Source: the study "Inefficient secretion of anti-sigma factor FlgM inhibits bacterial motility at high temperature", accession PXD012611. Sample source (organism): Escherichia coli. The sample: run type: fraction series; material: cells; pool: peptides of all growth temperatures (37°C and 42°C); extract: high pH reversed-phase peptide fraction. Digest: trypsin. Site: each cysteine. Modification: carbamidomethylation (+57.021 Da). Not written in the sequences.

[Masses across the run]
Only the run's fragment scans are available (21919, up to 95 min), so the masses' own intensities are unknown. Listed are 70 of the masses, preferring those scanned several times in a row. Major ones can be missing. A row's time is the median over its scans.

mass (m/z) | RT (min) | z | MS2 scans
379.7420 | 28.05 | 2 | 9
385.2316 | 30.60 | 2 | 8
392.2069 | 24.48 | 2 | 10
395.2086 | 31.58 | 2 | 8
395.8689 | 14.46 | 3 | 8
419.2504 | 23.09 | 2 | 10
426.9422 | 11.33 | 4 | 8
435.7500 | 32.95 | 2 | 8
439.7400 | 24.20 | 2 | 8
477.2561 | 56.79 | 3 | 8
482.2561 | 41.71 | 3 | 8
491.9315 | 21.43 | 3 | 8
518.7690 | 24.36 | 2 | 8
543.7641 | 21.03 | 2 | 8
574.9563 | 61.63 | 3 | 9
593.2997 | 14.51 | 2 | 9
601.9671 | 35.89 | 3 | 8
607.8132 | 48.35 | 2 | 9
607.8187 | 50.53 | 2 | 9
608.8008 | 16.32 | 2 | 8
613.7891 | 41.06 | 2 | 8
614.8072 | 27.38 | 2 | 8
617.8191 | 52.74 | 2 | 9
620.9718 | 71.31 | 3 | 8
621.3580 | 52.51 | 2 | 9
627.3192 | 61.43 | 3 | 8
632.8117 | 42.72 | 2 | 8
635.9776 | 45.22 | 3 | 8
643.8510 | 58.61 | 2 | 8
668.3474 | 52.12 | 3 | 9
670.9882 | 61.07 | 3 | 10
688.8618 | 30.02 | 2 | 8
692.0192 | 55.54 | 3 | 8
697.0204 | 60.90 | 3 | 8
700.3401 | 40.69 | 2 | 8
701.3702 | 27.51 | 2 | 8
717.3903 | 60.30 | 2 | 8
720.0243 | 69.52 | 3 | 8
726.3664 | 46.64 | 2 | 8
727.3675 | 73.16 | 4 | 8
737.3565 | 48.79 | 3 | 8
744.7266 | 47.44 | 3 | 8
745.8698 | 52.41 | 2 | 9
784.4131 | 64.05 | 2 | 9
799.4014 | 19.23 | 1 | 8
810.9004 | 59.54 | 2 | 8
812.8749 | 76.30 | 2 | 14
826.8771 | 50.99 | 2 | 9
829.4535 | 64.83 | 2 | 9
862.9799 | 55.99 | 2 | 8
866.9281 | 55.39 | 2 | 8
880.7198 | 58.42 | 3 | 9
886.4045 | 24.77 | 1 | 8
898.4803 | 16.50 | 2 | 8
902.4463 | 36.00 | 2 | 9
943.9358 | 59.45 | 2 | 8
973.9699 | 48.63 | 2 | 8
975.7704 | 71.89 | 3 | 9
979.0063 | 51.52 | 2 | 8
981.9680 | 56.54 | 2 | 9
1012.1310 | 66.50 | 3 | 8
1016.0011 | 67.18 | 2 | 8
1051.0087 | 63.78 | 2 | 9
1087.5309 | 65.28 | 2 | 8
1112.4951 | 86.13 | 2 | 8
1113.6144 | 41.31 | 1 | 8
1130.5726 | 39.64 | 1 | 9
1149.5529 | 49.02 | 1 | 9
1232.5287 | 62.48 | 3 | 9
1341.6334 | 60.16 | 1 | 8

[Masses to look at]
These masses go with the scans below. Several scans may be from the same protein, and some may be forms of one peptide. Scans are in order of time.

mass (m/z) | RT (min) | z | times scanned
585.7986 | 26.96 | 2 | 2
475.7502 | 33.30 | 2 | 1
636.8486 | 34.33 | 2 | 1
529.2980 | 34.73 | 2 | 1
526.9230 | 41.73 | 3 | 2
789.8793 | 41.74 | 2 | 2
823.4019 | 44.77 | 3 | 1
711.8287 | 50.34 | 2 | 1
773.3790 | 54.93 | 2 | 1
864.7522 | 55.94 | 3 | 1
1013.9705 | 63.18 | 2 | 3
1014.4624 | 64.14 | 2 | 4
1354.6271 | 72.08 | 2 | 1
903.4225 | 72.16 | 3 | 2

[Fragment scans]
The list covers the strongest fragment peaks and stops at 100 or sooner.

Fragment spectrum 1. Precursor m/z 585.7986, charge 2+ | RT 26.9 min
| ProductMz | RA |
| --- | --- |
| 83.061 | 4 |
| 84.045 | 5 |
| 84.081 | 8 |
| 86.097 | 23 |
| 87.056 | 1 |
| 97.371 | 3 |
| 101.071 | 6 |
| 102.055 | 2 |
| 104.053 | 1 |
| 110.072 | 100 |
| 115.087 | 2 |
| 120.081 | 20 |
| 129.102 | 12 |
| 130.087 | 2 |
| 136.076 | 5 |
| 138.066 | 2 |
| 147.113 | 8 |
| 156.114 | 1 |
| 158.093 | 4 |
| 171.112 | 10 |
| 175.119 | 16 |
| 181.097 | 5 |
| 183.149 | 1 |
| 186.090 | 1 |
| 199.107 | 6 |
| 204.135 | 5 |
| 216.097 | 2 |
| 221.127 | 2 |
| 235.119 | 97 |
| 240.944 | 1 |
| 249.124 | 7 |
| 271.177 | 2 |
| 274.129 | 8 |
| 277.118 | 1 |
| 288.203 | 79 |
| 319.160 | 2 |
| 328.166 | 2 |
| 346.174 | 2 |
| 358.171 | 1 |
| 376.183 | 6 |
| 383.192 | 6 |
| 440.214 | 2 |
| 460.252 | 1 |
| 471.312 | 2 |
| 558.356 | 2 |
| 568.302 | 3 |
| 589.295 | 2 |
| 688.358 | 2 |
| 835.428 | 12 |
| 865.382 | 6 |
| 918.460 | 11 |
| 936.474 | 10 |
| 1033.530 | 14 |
What each peak is:
| m/z | ion |
|---|---|
| 110.072 | Imm-H |
| 235.119 | b2 |
| 288.203 | y2 |
| 86.097 | Imm-L/I |
| 120.081 | Imm-F |
| 175.119 | y1 |
| 1033.530 | y9 |
| 835.428 | y7 |
| 918.460 | y8-H2O |
| 936.474 | y8 |
| 171.112 | internal-PT-CO |
| 249.124 | internal-TF |
| 376.183 | internal-FVE |
| 199.107 | internal-PT |
| 865.382 | b8-H2O |
| 84.045 | Imm-E-H2O |
| 181.097 | internal-PT-H2O |
| 158.093 | y1-NH3 |
| 688.358 | y6 |
| 328.166 | internal-PTF-H2O |
| 589.295 | y5 |
| 271.177 | y2-NH3 |
| 102.055 | Imm-E |
| 346.174 | internal-PTF |
| 221.127 | internal-TF-CO |
| 460.252 | y4 |
ID: HPTFVEGDIR
Est. probability: 99%
Runners-up: none
Source protein: UDP-glucose 4-epimerase (galE, P09147)

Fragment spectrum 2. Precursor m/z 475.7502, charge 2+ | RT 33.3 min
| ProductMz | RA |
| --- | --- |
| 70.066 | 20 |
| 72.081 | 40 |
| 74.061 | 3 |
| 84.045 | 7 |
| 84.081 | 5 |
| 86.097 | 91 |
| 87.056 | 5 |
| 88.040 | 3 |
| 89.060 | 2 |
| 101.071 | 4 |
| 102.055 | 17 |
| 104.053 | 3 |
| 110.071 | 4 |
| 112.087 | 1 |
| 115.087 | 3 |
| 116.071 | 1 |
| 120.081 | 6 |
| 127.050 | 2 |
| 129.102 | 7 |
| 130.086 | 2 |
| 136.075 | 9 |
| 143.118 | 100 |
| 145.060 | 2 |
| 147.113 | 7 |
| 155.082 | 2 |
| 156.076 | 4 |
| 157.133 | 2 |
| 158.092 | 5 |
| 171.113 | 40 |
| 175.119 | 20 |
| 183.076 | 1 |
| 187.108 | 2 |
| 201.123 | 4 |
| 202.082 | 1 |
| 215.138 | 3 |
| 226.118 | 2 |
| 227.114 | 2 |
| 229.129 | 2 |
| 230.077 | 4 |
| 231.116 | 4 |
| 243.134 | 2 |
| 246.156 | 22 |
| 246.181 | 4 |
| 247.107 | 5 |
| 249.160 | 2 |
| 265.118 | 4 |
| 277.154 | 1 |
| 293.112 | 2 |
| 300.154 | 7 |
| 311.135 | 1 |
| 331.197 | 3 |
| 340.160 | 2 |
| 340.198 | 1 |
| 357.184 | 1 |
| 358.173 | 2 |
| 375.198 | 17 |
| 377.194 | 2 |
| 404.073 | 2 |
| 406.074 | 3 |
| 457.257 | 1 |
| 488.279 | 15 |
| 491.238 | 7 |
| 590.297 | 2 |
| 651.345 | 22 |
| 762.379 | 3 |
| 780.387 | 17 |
What each peak is:
| m/z | ion |
|---|---|
| 143.118 | a2 |
| 86.097 | Imm-L/I |
| 171.113 | b2 |
| 651.345 | y5 |
| 246.156 | y2 |
| 175.119 | y1 |
| 102.055 | Imm-E |
| 780.387 | y6 |
| 375.198 | y3 |
| 488.279 | y4 |
| 136.075 | Imm-Y |
| 84.045 | Imm-E-H2O |
| 300.154 | b3 |
| 158.092 | y1-NH3 |
| 265.118 | internal-EY-CO |
| 215.138 | internal-LE-CO |
| 762.379 | y6-H2O |
| 293.112 | internal-EY |
| 249.160 | internal-YI-CO |
| 229.129 | y2-NH3 |
| 243.134 | internal-LE |
| 358.173 | y3-NH3 |
| 112.087 | Imm-R-NH3 |
| 357.184 | y3-H2O |
| 277.154 | internal-YI |
ID: GLEYIEAR
Est. probability: 99%
Runners-up: none
Source protein: 1-deoxy-D-xylulose 5-phosphate reductoisomerase (dxr, Q8X8Y1)

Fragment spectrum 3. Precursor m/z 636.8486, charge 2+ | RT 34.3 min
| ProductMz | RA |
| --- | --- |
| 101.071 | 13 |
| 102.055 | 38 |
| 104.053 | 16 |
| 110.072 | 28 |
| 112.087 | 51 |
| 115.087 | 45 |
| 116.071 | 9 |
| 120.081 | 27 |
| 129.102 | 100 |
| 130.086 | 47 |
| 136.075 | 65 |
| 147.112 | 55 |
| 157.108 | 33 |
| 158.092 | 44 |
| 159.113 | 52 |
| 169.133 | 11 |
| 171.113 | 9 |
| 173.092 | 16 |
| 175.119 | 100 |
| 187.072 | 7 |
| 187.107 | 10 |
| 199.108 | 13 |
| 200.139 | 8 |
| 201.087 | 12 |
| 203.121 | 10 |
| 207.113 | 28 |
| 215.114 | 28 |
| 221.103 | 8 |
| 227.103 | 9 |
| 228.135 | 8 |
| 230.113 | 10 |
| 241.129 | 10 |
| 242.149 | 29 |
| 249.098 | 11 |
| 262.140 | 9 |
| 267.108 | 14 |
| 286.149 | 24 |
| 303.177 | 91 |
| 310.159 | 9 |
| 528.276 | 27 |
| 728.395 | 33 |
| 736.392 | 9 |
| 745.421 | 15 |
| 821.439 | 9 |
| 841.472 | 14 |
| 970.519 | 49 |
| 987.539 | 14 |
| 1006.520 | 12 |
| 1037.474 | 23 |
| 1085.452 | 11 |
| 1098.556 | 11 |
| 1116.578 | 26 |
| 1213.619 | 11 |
What each peak is:
| m/z | ion |
|---|---|
| 175.119 | y1 |
| 303.177 | y3 |
| 112.087 | Imm-R-NH3 |
| 970.519 | b8 |
| 158.092 | y1-NH3 |
| 102.055 | Imm-E |
| 157.108 | y1-H2O |
| 728.395 | b6 |
| 215.114 | y2-NH3 |
| 528.276 | b4 |
| 1116.578 | y10 |
| 286.149 | b2 |
| 745.421 | y7 |
| 987.539 | y9 |
| 841.472 | b7 |
ID: REIESIIEAGR
Est. probability: 99%
Runners-up: none
Source protein: Ribosomal large subunit pseudouridine synthase B (rluB, Q8X4Q8)

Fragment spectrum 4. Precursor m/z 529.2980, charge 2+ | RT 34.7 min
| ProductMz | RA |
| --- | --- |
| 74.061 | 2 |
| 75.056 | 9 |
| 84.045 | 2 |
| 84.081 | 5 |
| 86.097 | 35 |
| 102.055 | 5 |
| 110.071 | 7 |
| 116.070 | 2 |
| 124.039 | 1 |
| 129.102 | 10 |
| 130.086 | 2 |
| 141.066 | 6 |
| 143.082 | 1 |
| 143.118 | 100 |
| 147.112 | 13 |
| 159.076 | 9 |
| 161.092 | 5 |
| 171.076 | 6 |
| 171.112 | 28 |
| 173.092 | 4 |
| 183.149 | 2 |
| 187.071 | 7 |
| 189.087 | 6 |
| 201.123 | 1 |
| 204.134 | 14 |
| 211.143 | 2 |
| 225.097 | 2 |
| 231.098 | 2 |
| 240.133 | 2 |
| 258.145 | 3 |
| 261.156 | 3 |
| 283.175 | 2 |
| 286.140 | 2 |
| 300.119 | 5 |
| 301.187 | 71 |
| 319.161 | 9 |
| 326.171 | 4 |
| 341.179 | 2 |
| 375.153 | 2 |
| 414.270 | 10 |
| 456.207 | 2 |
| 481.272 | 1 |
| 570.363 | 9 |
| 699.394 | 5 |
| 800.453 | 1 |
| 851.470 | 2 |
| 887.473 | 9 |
What each peak is:
| m/z | ion |
|---|---|
| 143.118 | a2 |
| 301.187 | y3 |
| 86.097 | Imm-L/I |
| 171.112 | b2 |
| 204.134 | y2 |
| 147.112 | y1 |
| 414.270 | y4 |
| 129.102 | y1-H2O |
| 570.363 | y6 |
| 887.473 | y9 |
| 159.076 | internal-EG-CO |
| 187.071 | internal-EG |
| 171.076 | internal-ST-H2O |
| 189.087 | internal-ST |
| 84.081 | Imm-K-NH3 |
| 699.394 | y7 |
| 102.055 | Imm-E |
| 161.092 | internal-ST-CO |
| 258.145 | b3 |
| 183.149 | internal-LP-CO |
| 130.086 | y1-NH3 |
| 283.175 | y3-H2O |
| 240.133 | b3-H2O |
| 211.143 | internal-LP |
| 84.045 | Imm-E-H2O |
| 286.140 | internal-EGV |
| 341.179 | b4-H2O |
| 74.061 | Imm-T |
| 375.153 | internal-STEG |
| 231.098 | internal-TE |
| 800.453 | y8 |
| 201.123 | internal-IS |
ID: GISTEGVLPGK
Est. probability: 99%
Runners-up: none
Source protein: L-serine dehydratase 2 (sdaB, P30744)

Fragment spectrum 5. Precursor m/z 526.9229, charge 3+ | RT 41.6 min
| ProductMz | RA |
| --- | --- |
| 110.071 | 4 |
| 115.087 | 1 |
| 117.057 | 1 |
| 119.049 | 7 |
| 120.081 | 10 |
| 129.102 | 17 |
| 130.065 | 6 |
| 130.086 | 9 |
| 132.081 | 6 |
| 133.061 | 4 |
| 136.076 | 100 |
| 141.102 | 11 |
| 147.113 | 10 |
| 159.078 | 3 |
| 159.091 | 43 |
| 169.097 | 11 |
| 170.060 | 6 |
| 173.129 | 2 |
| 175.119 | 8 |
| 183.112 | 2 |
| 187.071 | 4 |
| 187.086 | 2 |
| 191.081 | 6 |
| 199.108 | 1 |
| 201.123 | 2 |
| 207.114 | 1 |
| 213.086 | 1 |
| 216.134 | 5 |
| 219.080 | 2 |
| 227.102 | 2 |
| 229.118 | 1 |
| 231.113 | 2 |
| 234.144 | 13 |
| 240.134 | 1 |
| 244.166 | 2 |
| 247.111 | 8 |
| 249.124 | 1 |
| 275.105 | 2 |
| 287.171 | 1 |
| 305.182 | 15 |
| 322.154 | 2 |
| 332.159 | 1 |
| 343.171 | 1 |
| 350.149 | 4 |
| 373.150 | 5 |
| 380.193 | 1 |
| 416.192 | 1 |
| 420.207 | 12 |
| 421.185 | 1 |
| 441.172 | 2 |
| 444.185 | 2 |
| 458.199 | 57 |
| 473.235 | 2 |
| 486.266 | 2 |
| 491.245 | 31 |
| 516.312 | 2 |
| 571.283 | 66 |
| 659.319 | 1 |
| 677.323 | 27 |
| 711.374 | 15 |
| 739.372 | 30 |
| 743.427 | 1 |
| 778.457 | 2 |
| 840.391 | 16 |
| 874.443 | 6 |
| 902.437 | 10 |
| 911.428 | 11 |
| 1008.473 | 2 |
What each peak is:
| m/z | ion |
|---|---|
| 136.076 | Imm-Y |
| 571.283 | b5 |
| 458.199 | b4 |
| 159.091 | Imm-W |
| 491.245 | y5 |
| 739.372 | b7 |
| 677.323 | y6 |
| 129.102 | y1-H2O |
| 840.391 | y7 |
| 305.182 | y3 |
| 711.374 | a7 |
| 234.144 | y2 |
| 420.207 | y4 |
| 169.097 | internal-PA |
| 141.102 | internal-PA-CO |
| 911.428 | y8 |
| 902.437 | b8 |
| 147.113 | y1 |
| 130.086 | y1-NH3 |
| 874.443 | a8 |
| 373.150 | internal-WAD |
| 216.134 | y2-H2O |
| 187.071 | internal-EG |
| 350.149 | internal-YW |
| 159.078 | internal-AS |
| 444.185 | internal-WADA |
| 201.123 | internal-DL-CO |
| 322.154 | internal-YW-CO |
| 441.172 | b4-NH3 |
| 1008.473 | y9 |
| 473.235 | y5-H2O |
| 343.171 | b3 |
| 332.159 | internal-PAY |
| 287.171 | y3-H2O |
| 229.118 | internal-DL |
| 659.319 | y6-H2O |
| 421.185 | internal-AYW |
ID: REGDLPAYWADASK
Est. probability: 99%
Runners-up: none
Source protein: UDP-glucose 4-epimerase (galE, P09147)

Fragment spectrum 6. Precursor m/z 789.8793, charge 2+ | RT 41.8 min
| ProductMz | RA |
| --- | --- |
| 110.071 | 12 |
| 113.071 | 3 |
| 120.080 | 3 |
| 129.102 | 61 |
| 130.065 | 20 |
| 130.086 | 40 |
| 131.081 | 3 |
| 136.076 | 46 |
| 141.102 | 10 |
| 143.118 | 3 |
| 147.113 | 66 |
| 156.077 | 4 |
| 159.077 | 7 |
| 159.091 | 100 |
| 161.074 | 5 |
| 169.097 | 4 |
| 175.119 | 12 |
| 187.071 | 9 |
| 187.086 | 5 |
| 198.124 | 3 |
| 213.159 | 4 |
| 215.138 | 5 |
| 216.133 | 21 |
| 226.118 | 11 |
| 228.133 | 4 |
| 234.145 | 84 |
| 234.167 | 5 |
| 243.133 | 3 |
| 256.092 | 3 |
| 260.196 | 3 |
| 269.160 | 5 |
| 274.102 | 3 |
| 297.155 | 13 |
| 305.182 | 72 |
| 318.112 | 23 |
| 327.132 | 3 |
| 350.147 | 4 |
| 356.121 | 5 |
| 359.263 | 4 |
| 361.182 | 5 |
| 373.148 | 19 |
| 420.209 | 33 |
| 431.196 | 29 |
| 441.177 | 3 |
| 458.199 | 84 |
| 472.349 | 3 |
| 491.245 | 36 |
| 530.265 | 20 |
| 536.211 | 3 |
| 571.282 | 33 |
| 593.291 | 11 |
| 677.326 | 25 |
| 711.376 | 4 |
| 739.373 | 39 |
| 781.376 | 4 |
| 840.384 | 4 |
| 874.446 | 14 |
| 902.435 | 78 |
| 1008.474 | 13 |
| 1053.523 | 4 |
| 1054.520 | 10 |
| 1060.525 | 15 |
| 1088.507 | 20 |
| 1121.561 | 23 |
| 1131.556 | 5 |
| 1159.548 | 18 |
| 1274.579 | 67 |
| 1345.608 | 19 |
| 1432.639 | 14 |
Same neutral mass as scan 5, at another charge and at about the same time. The peaks in common include that scan's y1, y2, y3, y4, y5, y6, y7 and y9.
What each peak is:
| m/z | ion |
|---|---|
| 159.091 | Imm-W |
| 458.199 | b4 |
| 234.145 | y2 |
| 902.435 | b8 |
| 305.182 | y3 |
| 1274.579 | b11 |
| 147.113 | y1 |
| 129.102 | y1-H2O |
| 136.076 | Imm-Y |
| 130.086 | y1-NH3 |
| 739.373 | b7 |
| 491.245 | y5 |
| 420.209 | y4 |
| 571.282 | b5 |
| 677.326 | y6 |
| 1121.561 | y10 |
| 216.133 | y2-H2O |
| 1088.507 | b9 |
| 373.148 | internal-WAD |
| 1345.608 | b12 |
| 1159.548 | b10 |
| 1060.525 | a9 |
| 874.446 | a8 |
| 1432.639 | b13 |
| 1008.474 | y9 |
| 141.102 | internal-PA-CO |
| 187.071 | internal-EG |
| 159.077 | internal-AS |
| 1131.556 | a10 |
| 361.182 | b7-H2O^2+ |
| 350.147 | internal-YW |
| 840.384 | y7 |
| 169.097 | internal-PA |
| 711.376 | a7 |
| 441.177 | b4-NH3 |
| 536.211 | internal-YWAD |
| 274.102 | internal-DAS |
| 131.081 | internal-AS-CO |
| 256.092 | internal-DAS-H2O |
ID: REGDLPAYWADASK
Est. probability: 99%
Runners-up: none
Source protein: UDP-glucose 4-epimerase (galE, P09147)

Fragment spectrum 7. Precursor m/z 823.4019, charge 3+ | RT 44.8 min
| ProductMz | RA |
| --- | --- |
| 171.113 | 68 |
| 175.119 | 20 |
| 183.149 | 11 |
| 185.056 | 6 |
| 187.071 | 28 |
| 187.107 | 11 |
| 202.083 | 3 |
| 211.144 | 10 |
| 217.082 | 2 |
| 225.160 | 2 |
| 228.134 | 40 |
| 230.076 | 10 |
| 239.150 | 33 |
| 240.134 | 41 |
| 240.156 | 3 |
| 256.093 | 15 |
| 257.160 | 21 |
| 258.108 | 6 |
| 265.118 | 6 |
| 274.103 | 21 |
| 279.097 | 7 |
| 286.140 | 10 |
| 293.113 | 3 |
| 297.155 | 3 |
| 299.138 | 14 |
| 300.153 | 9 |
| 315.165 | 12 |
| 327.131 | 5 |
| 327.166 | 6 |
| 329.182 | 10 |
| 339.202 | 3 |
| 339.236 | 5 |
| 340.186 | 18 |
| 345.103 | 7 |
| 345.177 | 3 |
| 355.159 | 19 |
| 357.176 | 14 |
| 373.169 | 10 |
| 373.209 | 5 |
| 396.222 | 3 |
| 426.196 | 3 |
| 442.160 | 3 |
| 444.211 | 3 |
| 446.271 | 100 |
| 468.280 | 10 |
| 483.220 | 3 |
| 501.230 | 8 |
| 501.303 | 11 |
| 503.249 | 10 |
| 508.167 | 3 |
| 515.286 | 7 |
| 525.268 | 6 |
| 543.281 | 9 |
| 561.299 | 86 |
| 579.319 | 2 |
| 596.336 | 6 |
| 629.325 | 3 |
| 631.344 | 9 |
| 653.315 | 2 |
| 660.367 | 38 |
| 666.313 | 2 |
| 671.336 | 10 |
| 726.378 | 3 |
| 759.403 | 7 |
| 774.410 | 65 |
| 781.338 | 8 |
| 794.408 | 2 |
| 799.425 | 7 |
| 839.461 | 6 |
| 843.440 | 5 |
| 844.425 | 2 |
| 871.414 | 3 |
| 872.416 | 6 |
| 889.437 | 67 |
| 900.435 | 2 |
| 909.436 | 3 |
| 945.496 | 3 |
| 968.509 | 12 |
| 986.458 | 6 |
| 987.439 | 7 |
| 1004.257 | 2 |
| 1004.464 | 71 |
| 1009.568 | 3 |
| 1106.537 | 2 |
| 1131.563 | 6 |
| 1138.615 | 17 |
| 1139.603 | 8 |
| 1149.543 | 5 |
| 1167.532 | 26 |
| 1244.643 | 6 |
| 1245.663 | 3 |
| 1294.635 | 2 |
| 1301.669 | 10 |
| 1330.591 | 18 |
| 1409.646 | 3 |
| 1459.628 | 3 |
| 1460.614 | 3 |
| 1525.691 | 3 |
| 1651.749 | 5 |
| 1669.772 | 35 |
What each peak is:
| m/z | ion |
|---|---|
| 446.271 | y4 |
| 561.299 | y5 |
| 1004.464 | y9 |
| 171.113 | b2 |
| 889.437 | y8 |
| 774.410 | y7 |
| 228.134 | b3 |
| 660.367 | y6 |
| 1669.772 | y14 |
| 187.071 | internal-GE |
| 1167.532 | y10 |
| 274.103 | internal-GES |
| 257.160 | internal-QK |
| 175.119 | y1 |
| 1330.591 | y11 |
| 340.186 | internal-PLE |
| 1138.615 | b11 |
| 256.093 | internal-GES-H2O |
| 357.176 | b4 |
| 299.138 | internal-YY-CO |
| 315.165 | internal-SVQ |
| 187.107 | internal-SV |
| 183.149 | internal-PL-CO |
| 671.336 | b7 |
| 329.182 | a4 |
| 230.076 | internal-N(deam)N |
| 286.140 | internal-VGE |
| 503.249 | internal-PLEY |
| 468.280 | internal-KPLE |
| 211.144 | internal-PL |
| 1301.669 | b12 |
| 373.169 | internal-VGES |
| 543.281 | b6 |
| 781.338 | internal-PLEYYD |
| 987.439 | y9-NH3 |
| 799.425 | b8 |
| 279.097 | internal-YD |
| 515.286 | a6 |
| 345.103 | internal-DN(deam)N |
| 986.458 | y9-H2O |
| 525.268 | b6-H2O |
| 265.118 | internal-EY-CO |
| 872.416 | y8-NH3 |
| 1651.749 | y14-H2O |
| 327.131 | internal-YY |
| 1149.543 | y20^2+ |
| 339.236 | internal-KPL |
| 297.155 | internal-SVQ-H2O |
| 426.196 | b5-H2O |
| 444.211 | b5 |
| 1459.628 | y12 |
| 442.160 | internal-YYD |
| 293.113 | internal-EY |
| 508.167 | internal-YDN(deam)N |
| 202.083 | internal-N(deam)N-CO |
| 1009.568 | b10 |
| 666.313 | internal-PLEYY |
| 217.082 | internal-ES |
ID: AVGESVQKPLEYYDN(deam)NVN(deam)GTLR
Est. probability: 95%
Runners-up: none
Source protein: UDP-glucose 4-epimerase (galE, P09147)

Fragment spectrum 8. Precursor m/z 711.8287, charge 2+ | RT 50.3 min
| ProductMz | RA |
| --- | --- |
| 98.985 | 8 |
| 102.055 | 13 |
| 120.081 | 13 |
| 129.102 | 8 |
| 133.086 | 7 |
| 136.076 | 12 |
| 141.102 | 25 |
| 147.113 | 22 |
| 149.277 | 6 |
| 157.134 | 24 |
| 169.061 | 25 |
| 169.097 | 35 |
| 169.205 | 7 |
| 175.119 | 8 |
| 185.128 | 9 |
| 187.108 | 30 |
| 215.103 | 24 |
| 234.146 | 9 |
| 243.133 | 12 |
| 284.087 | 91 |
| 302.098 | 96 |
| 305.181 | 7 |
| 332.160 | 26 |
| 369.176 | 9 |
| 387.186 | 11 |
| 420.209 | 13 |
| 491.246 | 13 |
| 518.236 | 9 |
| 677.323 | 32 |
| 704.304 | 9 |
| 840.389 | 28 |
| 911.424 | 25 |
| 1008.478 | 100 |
Against scan 6, this peptide measures about 156.10 Da lighter. Recurring here: that scan's y1, y2, y3, y4, y5, y6, y7 and y9. Moved by the same mass: scan 6's b4 to 302.098 (b3 here).
What each peak is:
| m/z | ion |
|---|---|
| 1008.478 | y9 |
| 302.098 | b3 |
| 284.087 | b3-H2O |
| 169.097 | internal-PA |
| 677.323 | y6 |
| 840.389 | y7 |
| 332.160 | internal-PAY |
| 169.061 | b2-H2O |
| 141.102 | internal-PA-CO |
| 911.424 | y8 |
| 147.113 | y1 |
| 420.209 | y4 |
| 491.246 | y5 |
| 102.055 | a1 |
| 136.076 | Imm-Y |
| 234.146 | y2 |
| 704.304 | internal-PAYWAD |
| 518.236 | internal-PAYW |
| 129.102 | y1-H2O |
| 305.181 | y3 |
ID: EGDLPAYWADASK
Est. probability: 99%
Runners-up: none
Source protein: UDP-glucose 4-epimerase (galE, P09147)

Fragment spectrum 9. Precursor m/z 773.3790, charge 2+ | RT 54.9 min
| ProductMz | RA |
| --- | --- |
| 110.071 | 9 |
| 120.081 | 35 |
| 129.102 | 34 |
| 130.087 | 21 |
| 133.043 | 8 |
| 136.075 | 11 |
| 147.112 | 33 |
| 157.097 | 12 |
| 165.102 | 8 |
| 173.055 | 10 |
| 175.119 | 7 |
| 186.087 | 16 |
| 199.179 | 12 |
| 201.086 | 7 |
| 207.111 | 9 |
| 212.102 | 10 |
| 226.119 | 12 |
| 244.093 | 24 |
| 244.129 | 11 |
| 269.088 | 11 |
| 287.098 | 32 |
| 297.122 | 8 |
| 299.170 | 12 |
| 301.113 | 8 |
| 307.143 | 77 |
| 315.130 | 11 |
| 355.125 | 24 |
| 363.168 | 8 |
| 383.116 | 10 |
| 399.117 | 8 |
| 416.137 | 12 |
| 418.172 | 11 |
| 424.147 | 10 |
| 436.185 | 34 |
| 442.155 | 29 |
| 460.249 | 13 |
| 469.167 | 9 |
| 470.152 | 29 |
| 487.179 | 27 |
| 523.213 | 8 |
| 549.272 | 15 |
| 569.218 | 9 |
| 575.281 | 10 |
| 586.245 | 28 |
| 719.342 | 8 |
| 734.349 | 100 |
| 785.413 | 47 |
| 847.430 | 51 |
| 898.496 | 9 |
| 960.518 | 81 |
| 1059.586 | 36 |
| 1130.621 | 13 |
What each peak is:
| m/z | ion |
|---|---|
| 734.349 | y6 |
| 960.518 | y8 |
| 307.143 | y2 |
| 847.430 | y7 |
| 1059.586 | y9 |
| 436.185 | y3 |
| 129.102 | y1-H2O |
| 147.112 | y1 |
| 287.098 | b3 |
| 470.152 | b5-NH3 |
| 586.245 | b6 |
| 487.179 | b5 |
| 244.093 | internal-NE |
| 130.087 | y1-NH3 |
| 186.087 | internal-GQ |
| 549.272 | y4 |
| 1130.621 | y10 |
| 416.137 | b4 |
| 299.170 | internal-IGQ |
| 418.172 | y3-H2O |
| 315.130 | internal-NEA |
| 269.088 | b3-H2O |
| 173.055 | b2 |
| 569.218 | b6-NH3 |
| 469.167 | b5-H2O |
| 301.113 | internal-GNE |
| 399.117 | b4-NH3 |
| 133.043 | Imm-C(cam) |
| 201.086 | internal-EA |
ID: N(deam)GNEAVLIGQLECK
Est. probability: 85%
Runners-up: NGN(deam)EAVLIGQLECK [5%]
Source protein: HTH-type transcriptional repressor AllR (allR, P0ACN6)

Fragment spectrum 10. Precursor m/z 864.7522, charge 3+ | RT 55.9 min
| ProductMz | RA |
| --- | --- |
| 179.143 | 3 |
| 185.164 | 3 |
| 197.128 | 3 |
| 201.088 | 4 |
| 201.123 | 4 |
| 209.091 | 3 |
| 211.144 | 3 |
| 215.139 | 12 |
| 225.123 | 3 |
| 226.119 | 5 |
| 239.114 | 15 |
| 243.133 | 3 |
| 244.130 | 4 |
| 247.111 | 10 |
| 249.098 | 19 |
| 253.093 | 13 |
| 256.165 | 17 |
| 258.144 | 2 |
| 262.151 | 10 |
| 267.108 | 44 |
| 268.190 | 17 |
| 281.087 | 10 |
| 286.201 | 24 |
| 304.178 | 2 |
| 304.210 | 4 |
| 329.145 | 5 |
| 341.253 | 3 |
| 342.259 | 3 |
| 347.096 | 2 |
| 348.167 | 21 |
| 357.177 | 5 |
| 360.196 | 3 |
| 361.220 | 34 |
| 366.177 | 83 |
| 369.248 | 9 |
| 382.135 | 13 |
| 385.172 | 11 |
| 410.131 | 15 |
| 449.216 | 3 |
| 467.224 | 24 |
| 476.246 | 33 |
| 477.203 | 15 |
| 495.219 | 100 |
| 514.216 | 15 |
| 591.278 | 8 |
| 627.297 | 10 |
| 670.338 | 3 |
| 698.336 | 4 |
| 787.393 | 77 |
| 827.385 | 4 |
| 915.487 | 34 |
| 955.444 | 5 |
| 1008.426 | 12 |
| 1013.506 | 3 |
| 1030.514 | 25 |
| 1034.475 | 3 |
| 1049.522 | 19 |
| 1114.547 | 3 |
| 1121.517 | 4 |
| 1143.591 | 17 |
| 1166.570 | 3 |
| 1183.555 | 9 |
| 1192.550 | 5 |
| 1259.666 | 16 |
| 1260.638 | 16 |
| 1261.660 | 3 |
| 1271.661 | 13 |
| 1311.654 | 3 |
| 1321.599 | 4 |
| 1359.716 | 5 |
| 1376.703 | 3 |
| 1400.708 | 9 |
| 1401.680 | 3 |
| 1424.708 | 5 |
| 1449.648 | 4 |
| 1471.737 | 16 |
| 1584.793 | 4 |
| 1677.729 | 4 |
What each peak is:
| m/z | ion |
|---|---|
| 495.219 | b4 |
| 366.177 | b3 |
| 787.393 | y7 |
| 267.108 | internal-HE |
| 361.220 | y3 |
| 915.487 | y8 |
| 476.246 | y4 |
| 1030.514 | y9 |
| 467.224 | a4 |
| 348.167 | b3-H2O |
| 249.098 | internal-HE-H2O |
| 1049.522 | y19^2+ |
| 1143.591 | y10 |
| 1471.737 | y13 |
| 477.203 | b4-H2O |
| 514.216 | internal-PSAEE |
| 239.114 | internal-HE-CO |
| 382.135 | internal-DHE |
| 253.093 | internal-DH |
| 1271.661 | y11 |
| 215.139 | internal-EI-CO |
| 1008.426 | b9 |
| 385.172 | internal-EPSA |
| 262.151 | y2 |
| 627.297 | internal-PSAEEI |
| 1400.708 | y12 |
| 591.278 | y5 |
| 357.177 | internal-QLD |
| 329.145 | internal-AEQ |
| 1192.550 | b11 |
| 1121.517 | b10 |
| 201.088 | internal-AE |
| 1449.648 | b13 |
| 244.130 | internal-DK |
| 201.123 | a2 |
| 1321.599 | b12 |
| 197.128 | internal-PV |
| 225.123 | internal-EI-H2O |
| 243.133 | internal-EI |
ID: LDHEPSAEEIAEQLDKPVDDVSR
Est. probability: 99%
Runners-up: none
Source protein: RNA polymerase sigma factor RpoS (rpoS, P13445)

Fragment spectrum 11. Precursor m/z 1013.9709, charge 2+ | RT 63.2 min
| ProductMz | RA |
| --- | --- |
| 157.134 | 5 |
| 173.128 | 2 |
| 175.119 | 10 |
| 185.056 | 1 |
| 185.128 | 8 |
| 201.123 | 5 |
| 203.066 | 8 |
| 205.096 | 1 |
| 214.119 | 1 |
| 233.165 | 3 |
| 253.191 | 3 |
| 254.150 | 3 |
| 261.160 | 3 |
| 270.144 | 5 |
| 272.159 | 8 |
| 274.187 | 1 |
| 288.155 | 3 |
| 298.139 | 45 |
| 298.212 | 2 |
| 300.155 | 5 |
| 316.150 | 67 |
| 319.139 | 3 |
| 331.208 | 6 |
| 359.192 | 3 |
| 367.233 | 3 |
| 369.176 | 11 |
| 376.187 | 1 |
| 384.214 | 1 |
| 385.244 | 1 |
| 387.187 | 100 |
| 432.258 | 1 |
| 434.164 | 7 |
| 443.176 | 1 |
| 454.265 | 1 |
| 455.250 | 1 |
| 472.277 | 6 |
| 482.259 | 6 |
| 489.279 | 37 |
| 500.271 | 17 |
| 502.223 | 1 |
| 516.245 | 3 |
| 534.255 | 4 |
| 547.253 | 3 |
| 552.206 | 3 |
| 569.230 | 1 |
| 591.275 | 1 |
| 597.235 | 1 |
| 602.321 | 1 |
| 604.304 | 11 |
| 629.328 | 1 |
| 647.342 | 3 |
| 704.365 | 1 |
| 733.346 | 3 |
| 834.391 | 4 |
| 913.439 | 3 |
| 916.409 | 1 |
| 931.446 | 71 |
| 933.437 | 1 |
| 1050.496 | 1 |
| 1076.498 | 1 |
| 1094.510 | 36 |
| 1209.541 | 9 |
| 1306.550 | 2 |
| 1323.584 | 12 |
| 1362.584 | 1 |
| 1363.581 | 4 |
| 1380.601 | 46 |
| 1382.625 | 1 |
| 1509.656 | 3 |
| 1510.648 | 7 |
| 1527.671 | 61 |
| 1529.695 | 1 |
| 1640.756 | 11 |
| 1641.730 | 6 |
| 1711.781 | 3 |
What each peak is:
| m/z | ion |
|---|---|
| 387.187 | b4 |
| 931.446 | y9 |
| 316.150 | b3 |
| 1527.671 | y14 |
| 1380.601 | y13 |
| 298.139 | b3-H2O |
| 489.279 | y5 |
| 1094.510 | y10 |
| 500.271 | b5 |
| 1323.584 | y12 |
| 604.304 | y6 |
| 1640.756 | y15 |
| 369.176 | b4-H2O |
| 175.119 | y1 |
| 1209.541 | y11 |
| 203.066 | b2 |
| 272.159 | internal-SLA |
| 185.128 | internal-LA |
| 1510.648 | y14-NH3 |
| 434.164 | internal-FGND |
| 472.277 | a5 |
| 482.259 | b5-H2O |
| 331.208 | y3 |
| 157.134 | internal-LA-CO |
| 201.123 | internal-SL |
| 1363.581 | y13-NH3 |
| 834.391 | y8 |
| 359.192 | a4 |
| 288.155 | a3 |
| 233.165 | internal-IF-CO |
| 1509.656 | y14-H2O |
| 913.439 | y9-H2O |
| 261.160 | internal-IF |
| 254.150 | internal-SLA-H2O |
| 733.346 | y7 |
| 1711.781 | y16 |
| 647.342 | b6 |
| 319.139 | internal-FGN |
| 298.212 | internal-LAI |
| 1306.550 | y12-NH3 |
| 173.128 | internal-SL-CO |
| 916.409 | b9-NH3 |
| 385.244 | internal-SLAI |
| 432.258 | y4 |
| 1362.584 | y13-H2O |
| 933.437 | b9 |
| 704.365 | b7 |
| 443.176 | internal-PTED |
| 185.056 | b2-H2O |
| 1076.498 | y10-H2O |
| 274.187 | y2 |
| 629.328 | b6-H2O |
| 205.096 | internal-FG |
ID: DSLAIFGNDYPTEDGTGVR
Est. probability: 99%
Runners-up: none
Source protein: UDP-glucose 4-epimerase (galE, P09147)

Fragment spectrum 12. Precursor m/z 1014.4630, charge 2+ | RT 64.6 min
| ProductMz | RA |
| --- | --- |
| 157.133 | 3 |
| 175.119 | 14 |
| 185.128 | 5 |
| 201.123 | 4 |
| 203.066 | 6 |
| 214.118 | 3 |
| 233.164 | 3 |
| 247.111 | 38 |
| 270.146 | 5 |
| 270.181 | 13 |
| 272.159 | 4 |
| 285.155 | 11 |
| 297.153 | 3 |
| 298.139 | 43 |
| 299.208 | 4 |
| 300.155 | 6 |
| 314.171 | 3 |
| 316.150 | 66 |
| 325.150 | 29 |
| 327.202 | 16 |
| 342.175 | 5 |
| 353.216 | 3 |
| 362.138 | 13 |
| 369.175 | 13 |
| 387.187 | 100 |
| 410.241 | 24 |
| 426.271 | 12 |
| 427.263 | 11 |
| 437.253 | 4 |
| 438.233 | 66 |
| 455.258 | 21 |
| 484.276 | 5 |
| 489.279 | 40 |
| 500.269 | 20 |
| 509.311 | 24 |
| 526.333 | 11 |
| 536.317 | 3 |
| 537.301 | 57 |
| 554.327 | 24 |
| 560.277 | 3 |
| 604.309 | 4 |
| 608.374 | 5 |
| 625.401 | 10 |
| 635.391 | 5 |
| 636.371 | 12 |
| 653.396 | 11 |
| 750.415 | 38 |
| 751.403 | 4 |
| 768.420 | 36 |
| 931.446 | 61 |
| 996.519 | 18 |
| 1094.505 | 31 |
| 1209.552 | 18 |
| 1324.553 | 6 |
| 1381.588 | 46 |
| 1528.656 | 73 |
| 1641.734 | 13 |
Relative to scan 11, the neutral mass is about 0.98 Da heavier. Shared peaks include that scan's b4, b5, y1, y5, y6, y9, y10 and y11. Shifted by that mass: that scan's y12 to 1324.553, y13 to 1381.588, y14 to 1528.656, y15 to 1641.734.
What each peak is:
| m/z | ion |
|---|---|
| 387.187 | b4 |
| 1528.656 | y14 |
| 316.150 | b3 |
| 931.446 | y9 |
| 1381.588 | y13 |
| 298.139 | b3-H2O |
| 489.279 | y5 |
| 1094.505 | y10 |
| 500.269 | b5 |
| 1209.552 | y11 |
| 175.119 | y1 |
| 1641.734 | y15 |
| 369.175 | b4-H2O |
| 203.066 | b2 |
| 1324.553 | y12 |
| 185.128 | internal-LA |
| 201.123 | internal-SL |
| 272.159 | internal-SLA |
| 604.309 | y6 |
| 157.133 | internal-LA-CO |
ID: DSLAIFGN(deam)DYPTEDGTGVR
Est. probability: 99%
Runners-up: none
Source protein: UDP-glucose 4-epimerase (galE, P09147)

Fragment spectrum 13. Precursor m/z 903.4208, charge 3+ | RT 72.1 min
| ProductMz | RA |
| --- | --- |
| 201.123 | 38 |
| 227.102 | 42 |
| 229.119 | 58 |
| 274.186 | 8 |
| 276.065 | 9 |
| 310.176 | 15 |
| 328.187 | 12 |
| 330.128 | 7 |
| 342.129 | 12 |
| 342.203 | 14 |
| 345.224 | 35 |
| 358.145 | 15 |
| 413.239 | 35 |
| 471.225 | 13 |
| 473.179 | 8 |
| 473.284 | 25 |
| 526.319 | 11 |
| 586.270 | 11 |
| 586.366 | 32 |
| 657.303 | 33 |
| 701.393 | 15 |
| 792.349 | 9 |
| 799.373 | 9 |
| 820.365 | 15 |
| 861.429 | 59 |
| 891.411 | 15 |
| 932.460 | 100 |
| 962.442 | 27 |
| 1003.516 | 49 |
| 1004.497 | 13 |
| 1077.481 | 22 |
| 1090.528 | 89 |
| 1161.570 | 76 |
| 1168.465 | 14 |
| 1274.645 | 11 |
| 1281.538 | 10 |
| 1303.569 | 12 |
What each peak is:
| m/z | ion |
|---|---|
| 932.460 | y8 |
| 1090.528 | y10 |
| 1161.570 | y11 |
| 861.429 | y7 |
| 229.119 | b2 |
| 1003.516 | y9 |
| 227.102 | internal-PE |
| 201.123 | a2 |
| 345.224 | y3 |
| 657.303 | b6 |
| 586.366 | y5 |
| 962.442 | b9 |
| 473.284 | y4 |
| 1077.481 | b10 |
| 358.145 | internal-PEM |
| 310.176 | b3-H2O |
| 701.393 | y6 |
| 891.411 | b8 |
| 820.365 | b7 |
| 471.225 | internal-PEMI |
| 328.187 | b3 |
| 1303.569 | b12 |
| 342.129 | internal-DPE |
| 586.270 | b5 |
| 1274.645 | y12 |
| 276.065 | internal-CD |
| 274.186 | y2 |
| 330.128 | internal-EEA |
ID: EVVEEAYAADPEMIASAACDIQAVR
Est. probability: 99%
Runners-up: none
Source protein: Serine acetyltransferase (cysE, P0A9D6)

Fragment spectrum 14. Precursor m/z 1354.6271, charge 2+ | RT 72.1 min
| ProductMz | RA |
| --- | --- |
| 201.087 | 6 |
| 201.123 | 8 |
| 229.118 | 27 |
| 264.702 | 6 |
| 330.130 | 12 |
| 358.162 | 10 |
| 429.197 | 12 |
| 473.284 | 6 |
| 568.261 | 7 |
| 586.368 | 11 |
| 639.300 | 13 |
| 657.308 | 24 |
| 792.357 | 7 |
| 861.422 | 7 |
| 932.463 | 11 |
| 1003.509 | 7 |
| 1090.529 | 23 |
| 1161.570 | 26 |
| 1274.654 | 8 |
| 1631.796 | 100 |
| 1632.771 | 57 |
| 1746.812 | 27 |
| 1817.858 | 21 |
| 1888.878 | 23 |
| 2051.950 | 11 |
Same neutral mass as scan 13, in a different charge state and at about the same time. Recurring here: that scan's y4, y5, y7, y8, y9, y10, y11 and y12.
What each peak is:
| m/z | ion |
|---|---|
| 1631.796 | y15 |
| 229.118 | b2 |
| 1746.812 | y16 |
| 1161.570 | y11 |
| 657.308 | b6 |
| 1888.878 | y18 |
| 1090.529 | y10 |
| 1817.858 | y17 |
| 639.300 | b6-H2O |
| 429.197 | internal-VEEA |
| 330.130 | internal-EEA |
| 932.463 | y8 |
| 2051.950 | y19 |
| 586.368 | y5 |
| 358.162 | internal-VEE |
| 201.123 | a2 |
| 1274.654 | y12 |
| 1003.509 | y9 |
| 861.422 | y7 |
| 568.261 | b5-H2O |
| 473.284 | y4 |
| 201.087 | internal-EA |
ID: EVVEEAYAADPEMIASAACDIQAVR
Est. probability: 99%
Runners-up: none
Source protein: Serine acetyltransferase (cysE, P0A9D6)

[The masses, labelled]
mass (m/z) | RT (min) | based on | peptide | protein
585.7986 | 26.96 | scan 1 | HPTFVEGDIR | galE
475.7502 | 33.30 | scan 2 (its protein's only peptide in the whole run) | GLEYIEAR | dxr (rests on one peptide)
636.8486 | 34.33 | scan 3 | REIESIIEAGR | rluB
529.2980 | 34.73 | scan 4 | GISTEGVLPGK | sdaB
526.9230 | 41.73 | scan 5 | REGDLPAYWADASK | galE
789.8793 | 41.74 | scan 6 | REGDLPAYWADASK | galE
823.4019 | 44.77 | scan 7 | AVGESVQKPLEYYDN(deam)NVN(deam)GTLR | galE
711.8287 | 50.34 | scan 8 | EGDLPAYWADASK | galE
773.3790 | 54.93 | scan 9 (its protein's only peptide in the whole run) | N(deam)GNEAVLIGQLECK (site uncertain) | allR (rests on one peptide)
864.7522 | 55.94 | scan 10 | LDHEPSAEEIAEQLDKPVDDVSR | rpoS
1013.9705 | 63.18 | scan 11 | DSLAIFGNDYPTEDGTGVR | galE
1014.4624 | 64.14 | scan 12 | DSLAIFGN(deam)DYPTEDGTGVR | galE
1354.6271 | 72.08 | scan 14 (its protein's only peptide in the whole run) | EVVEEAYAADPEMIASAACDIQAVR | cysE (rests on one peptide)
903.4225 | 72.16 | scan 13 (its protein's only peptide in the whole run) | EVVEEAYAADPEMIASAACDIQAVR | cysE (rests on one peptide)

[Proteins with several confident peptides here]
- Scans 1, 5, 6, 7, 8, 11 and 12: 5 peptides of UDP-glucose 4-epimerase (galE, P09147). These scans cover residues 51-60, 85-106, 213-231 and 292-305 of its 338 residues.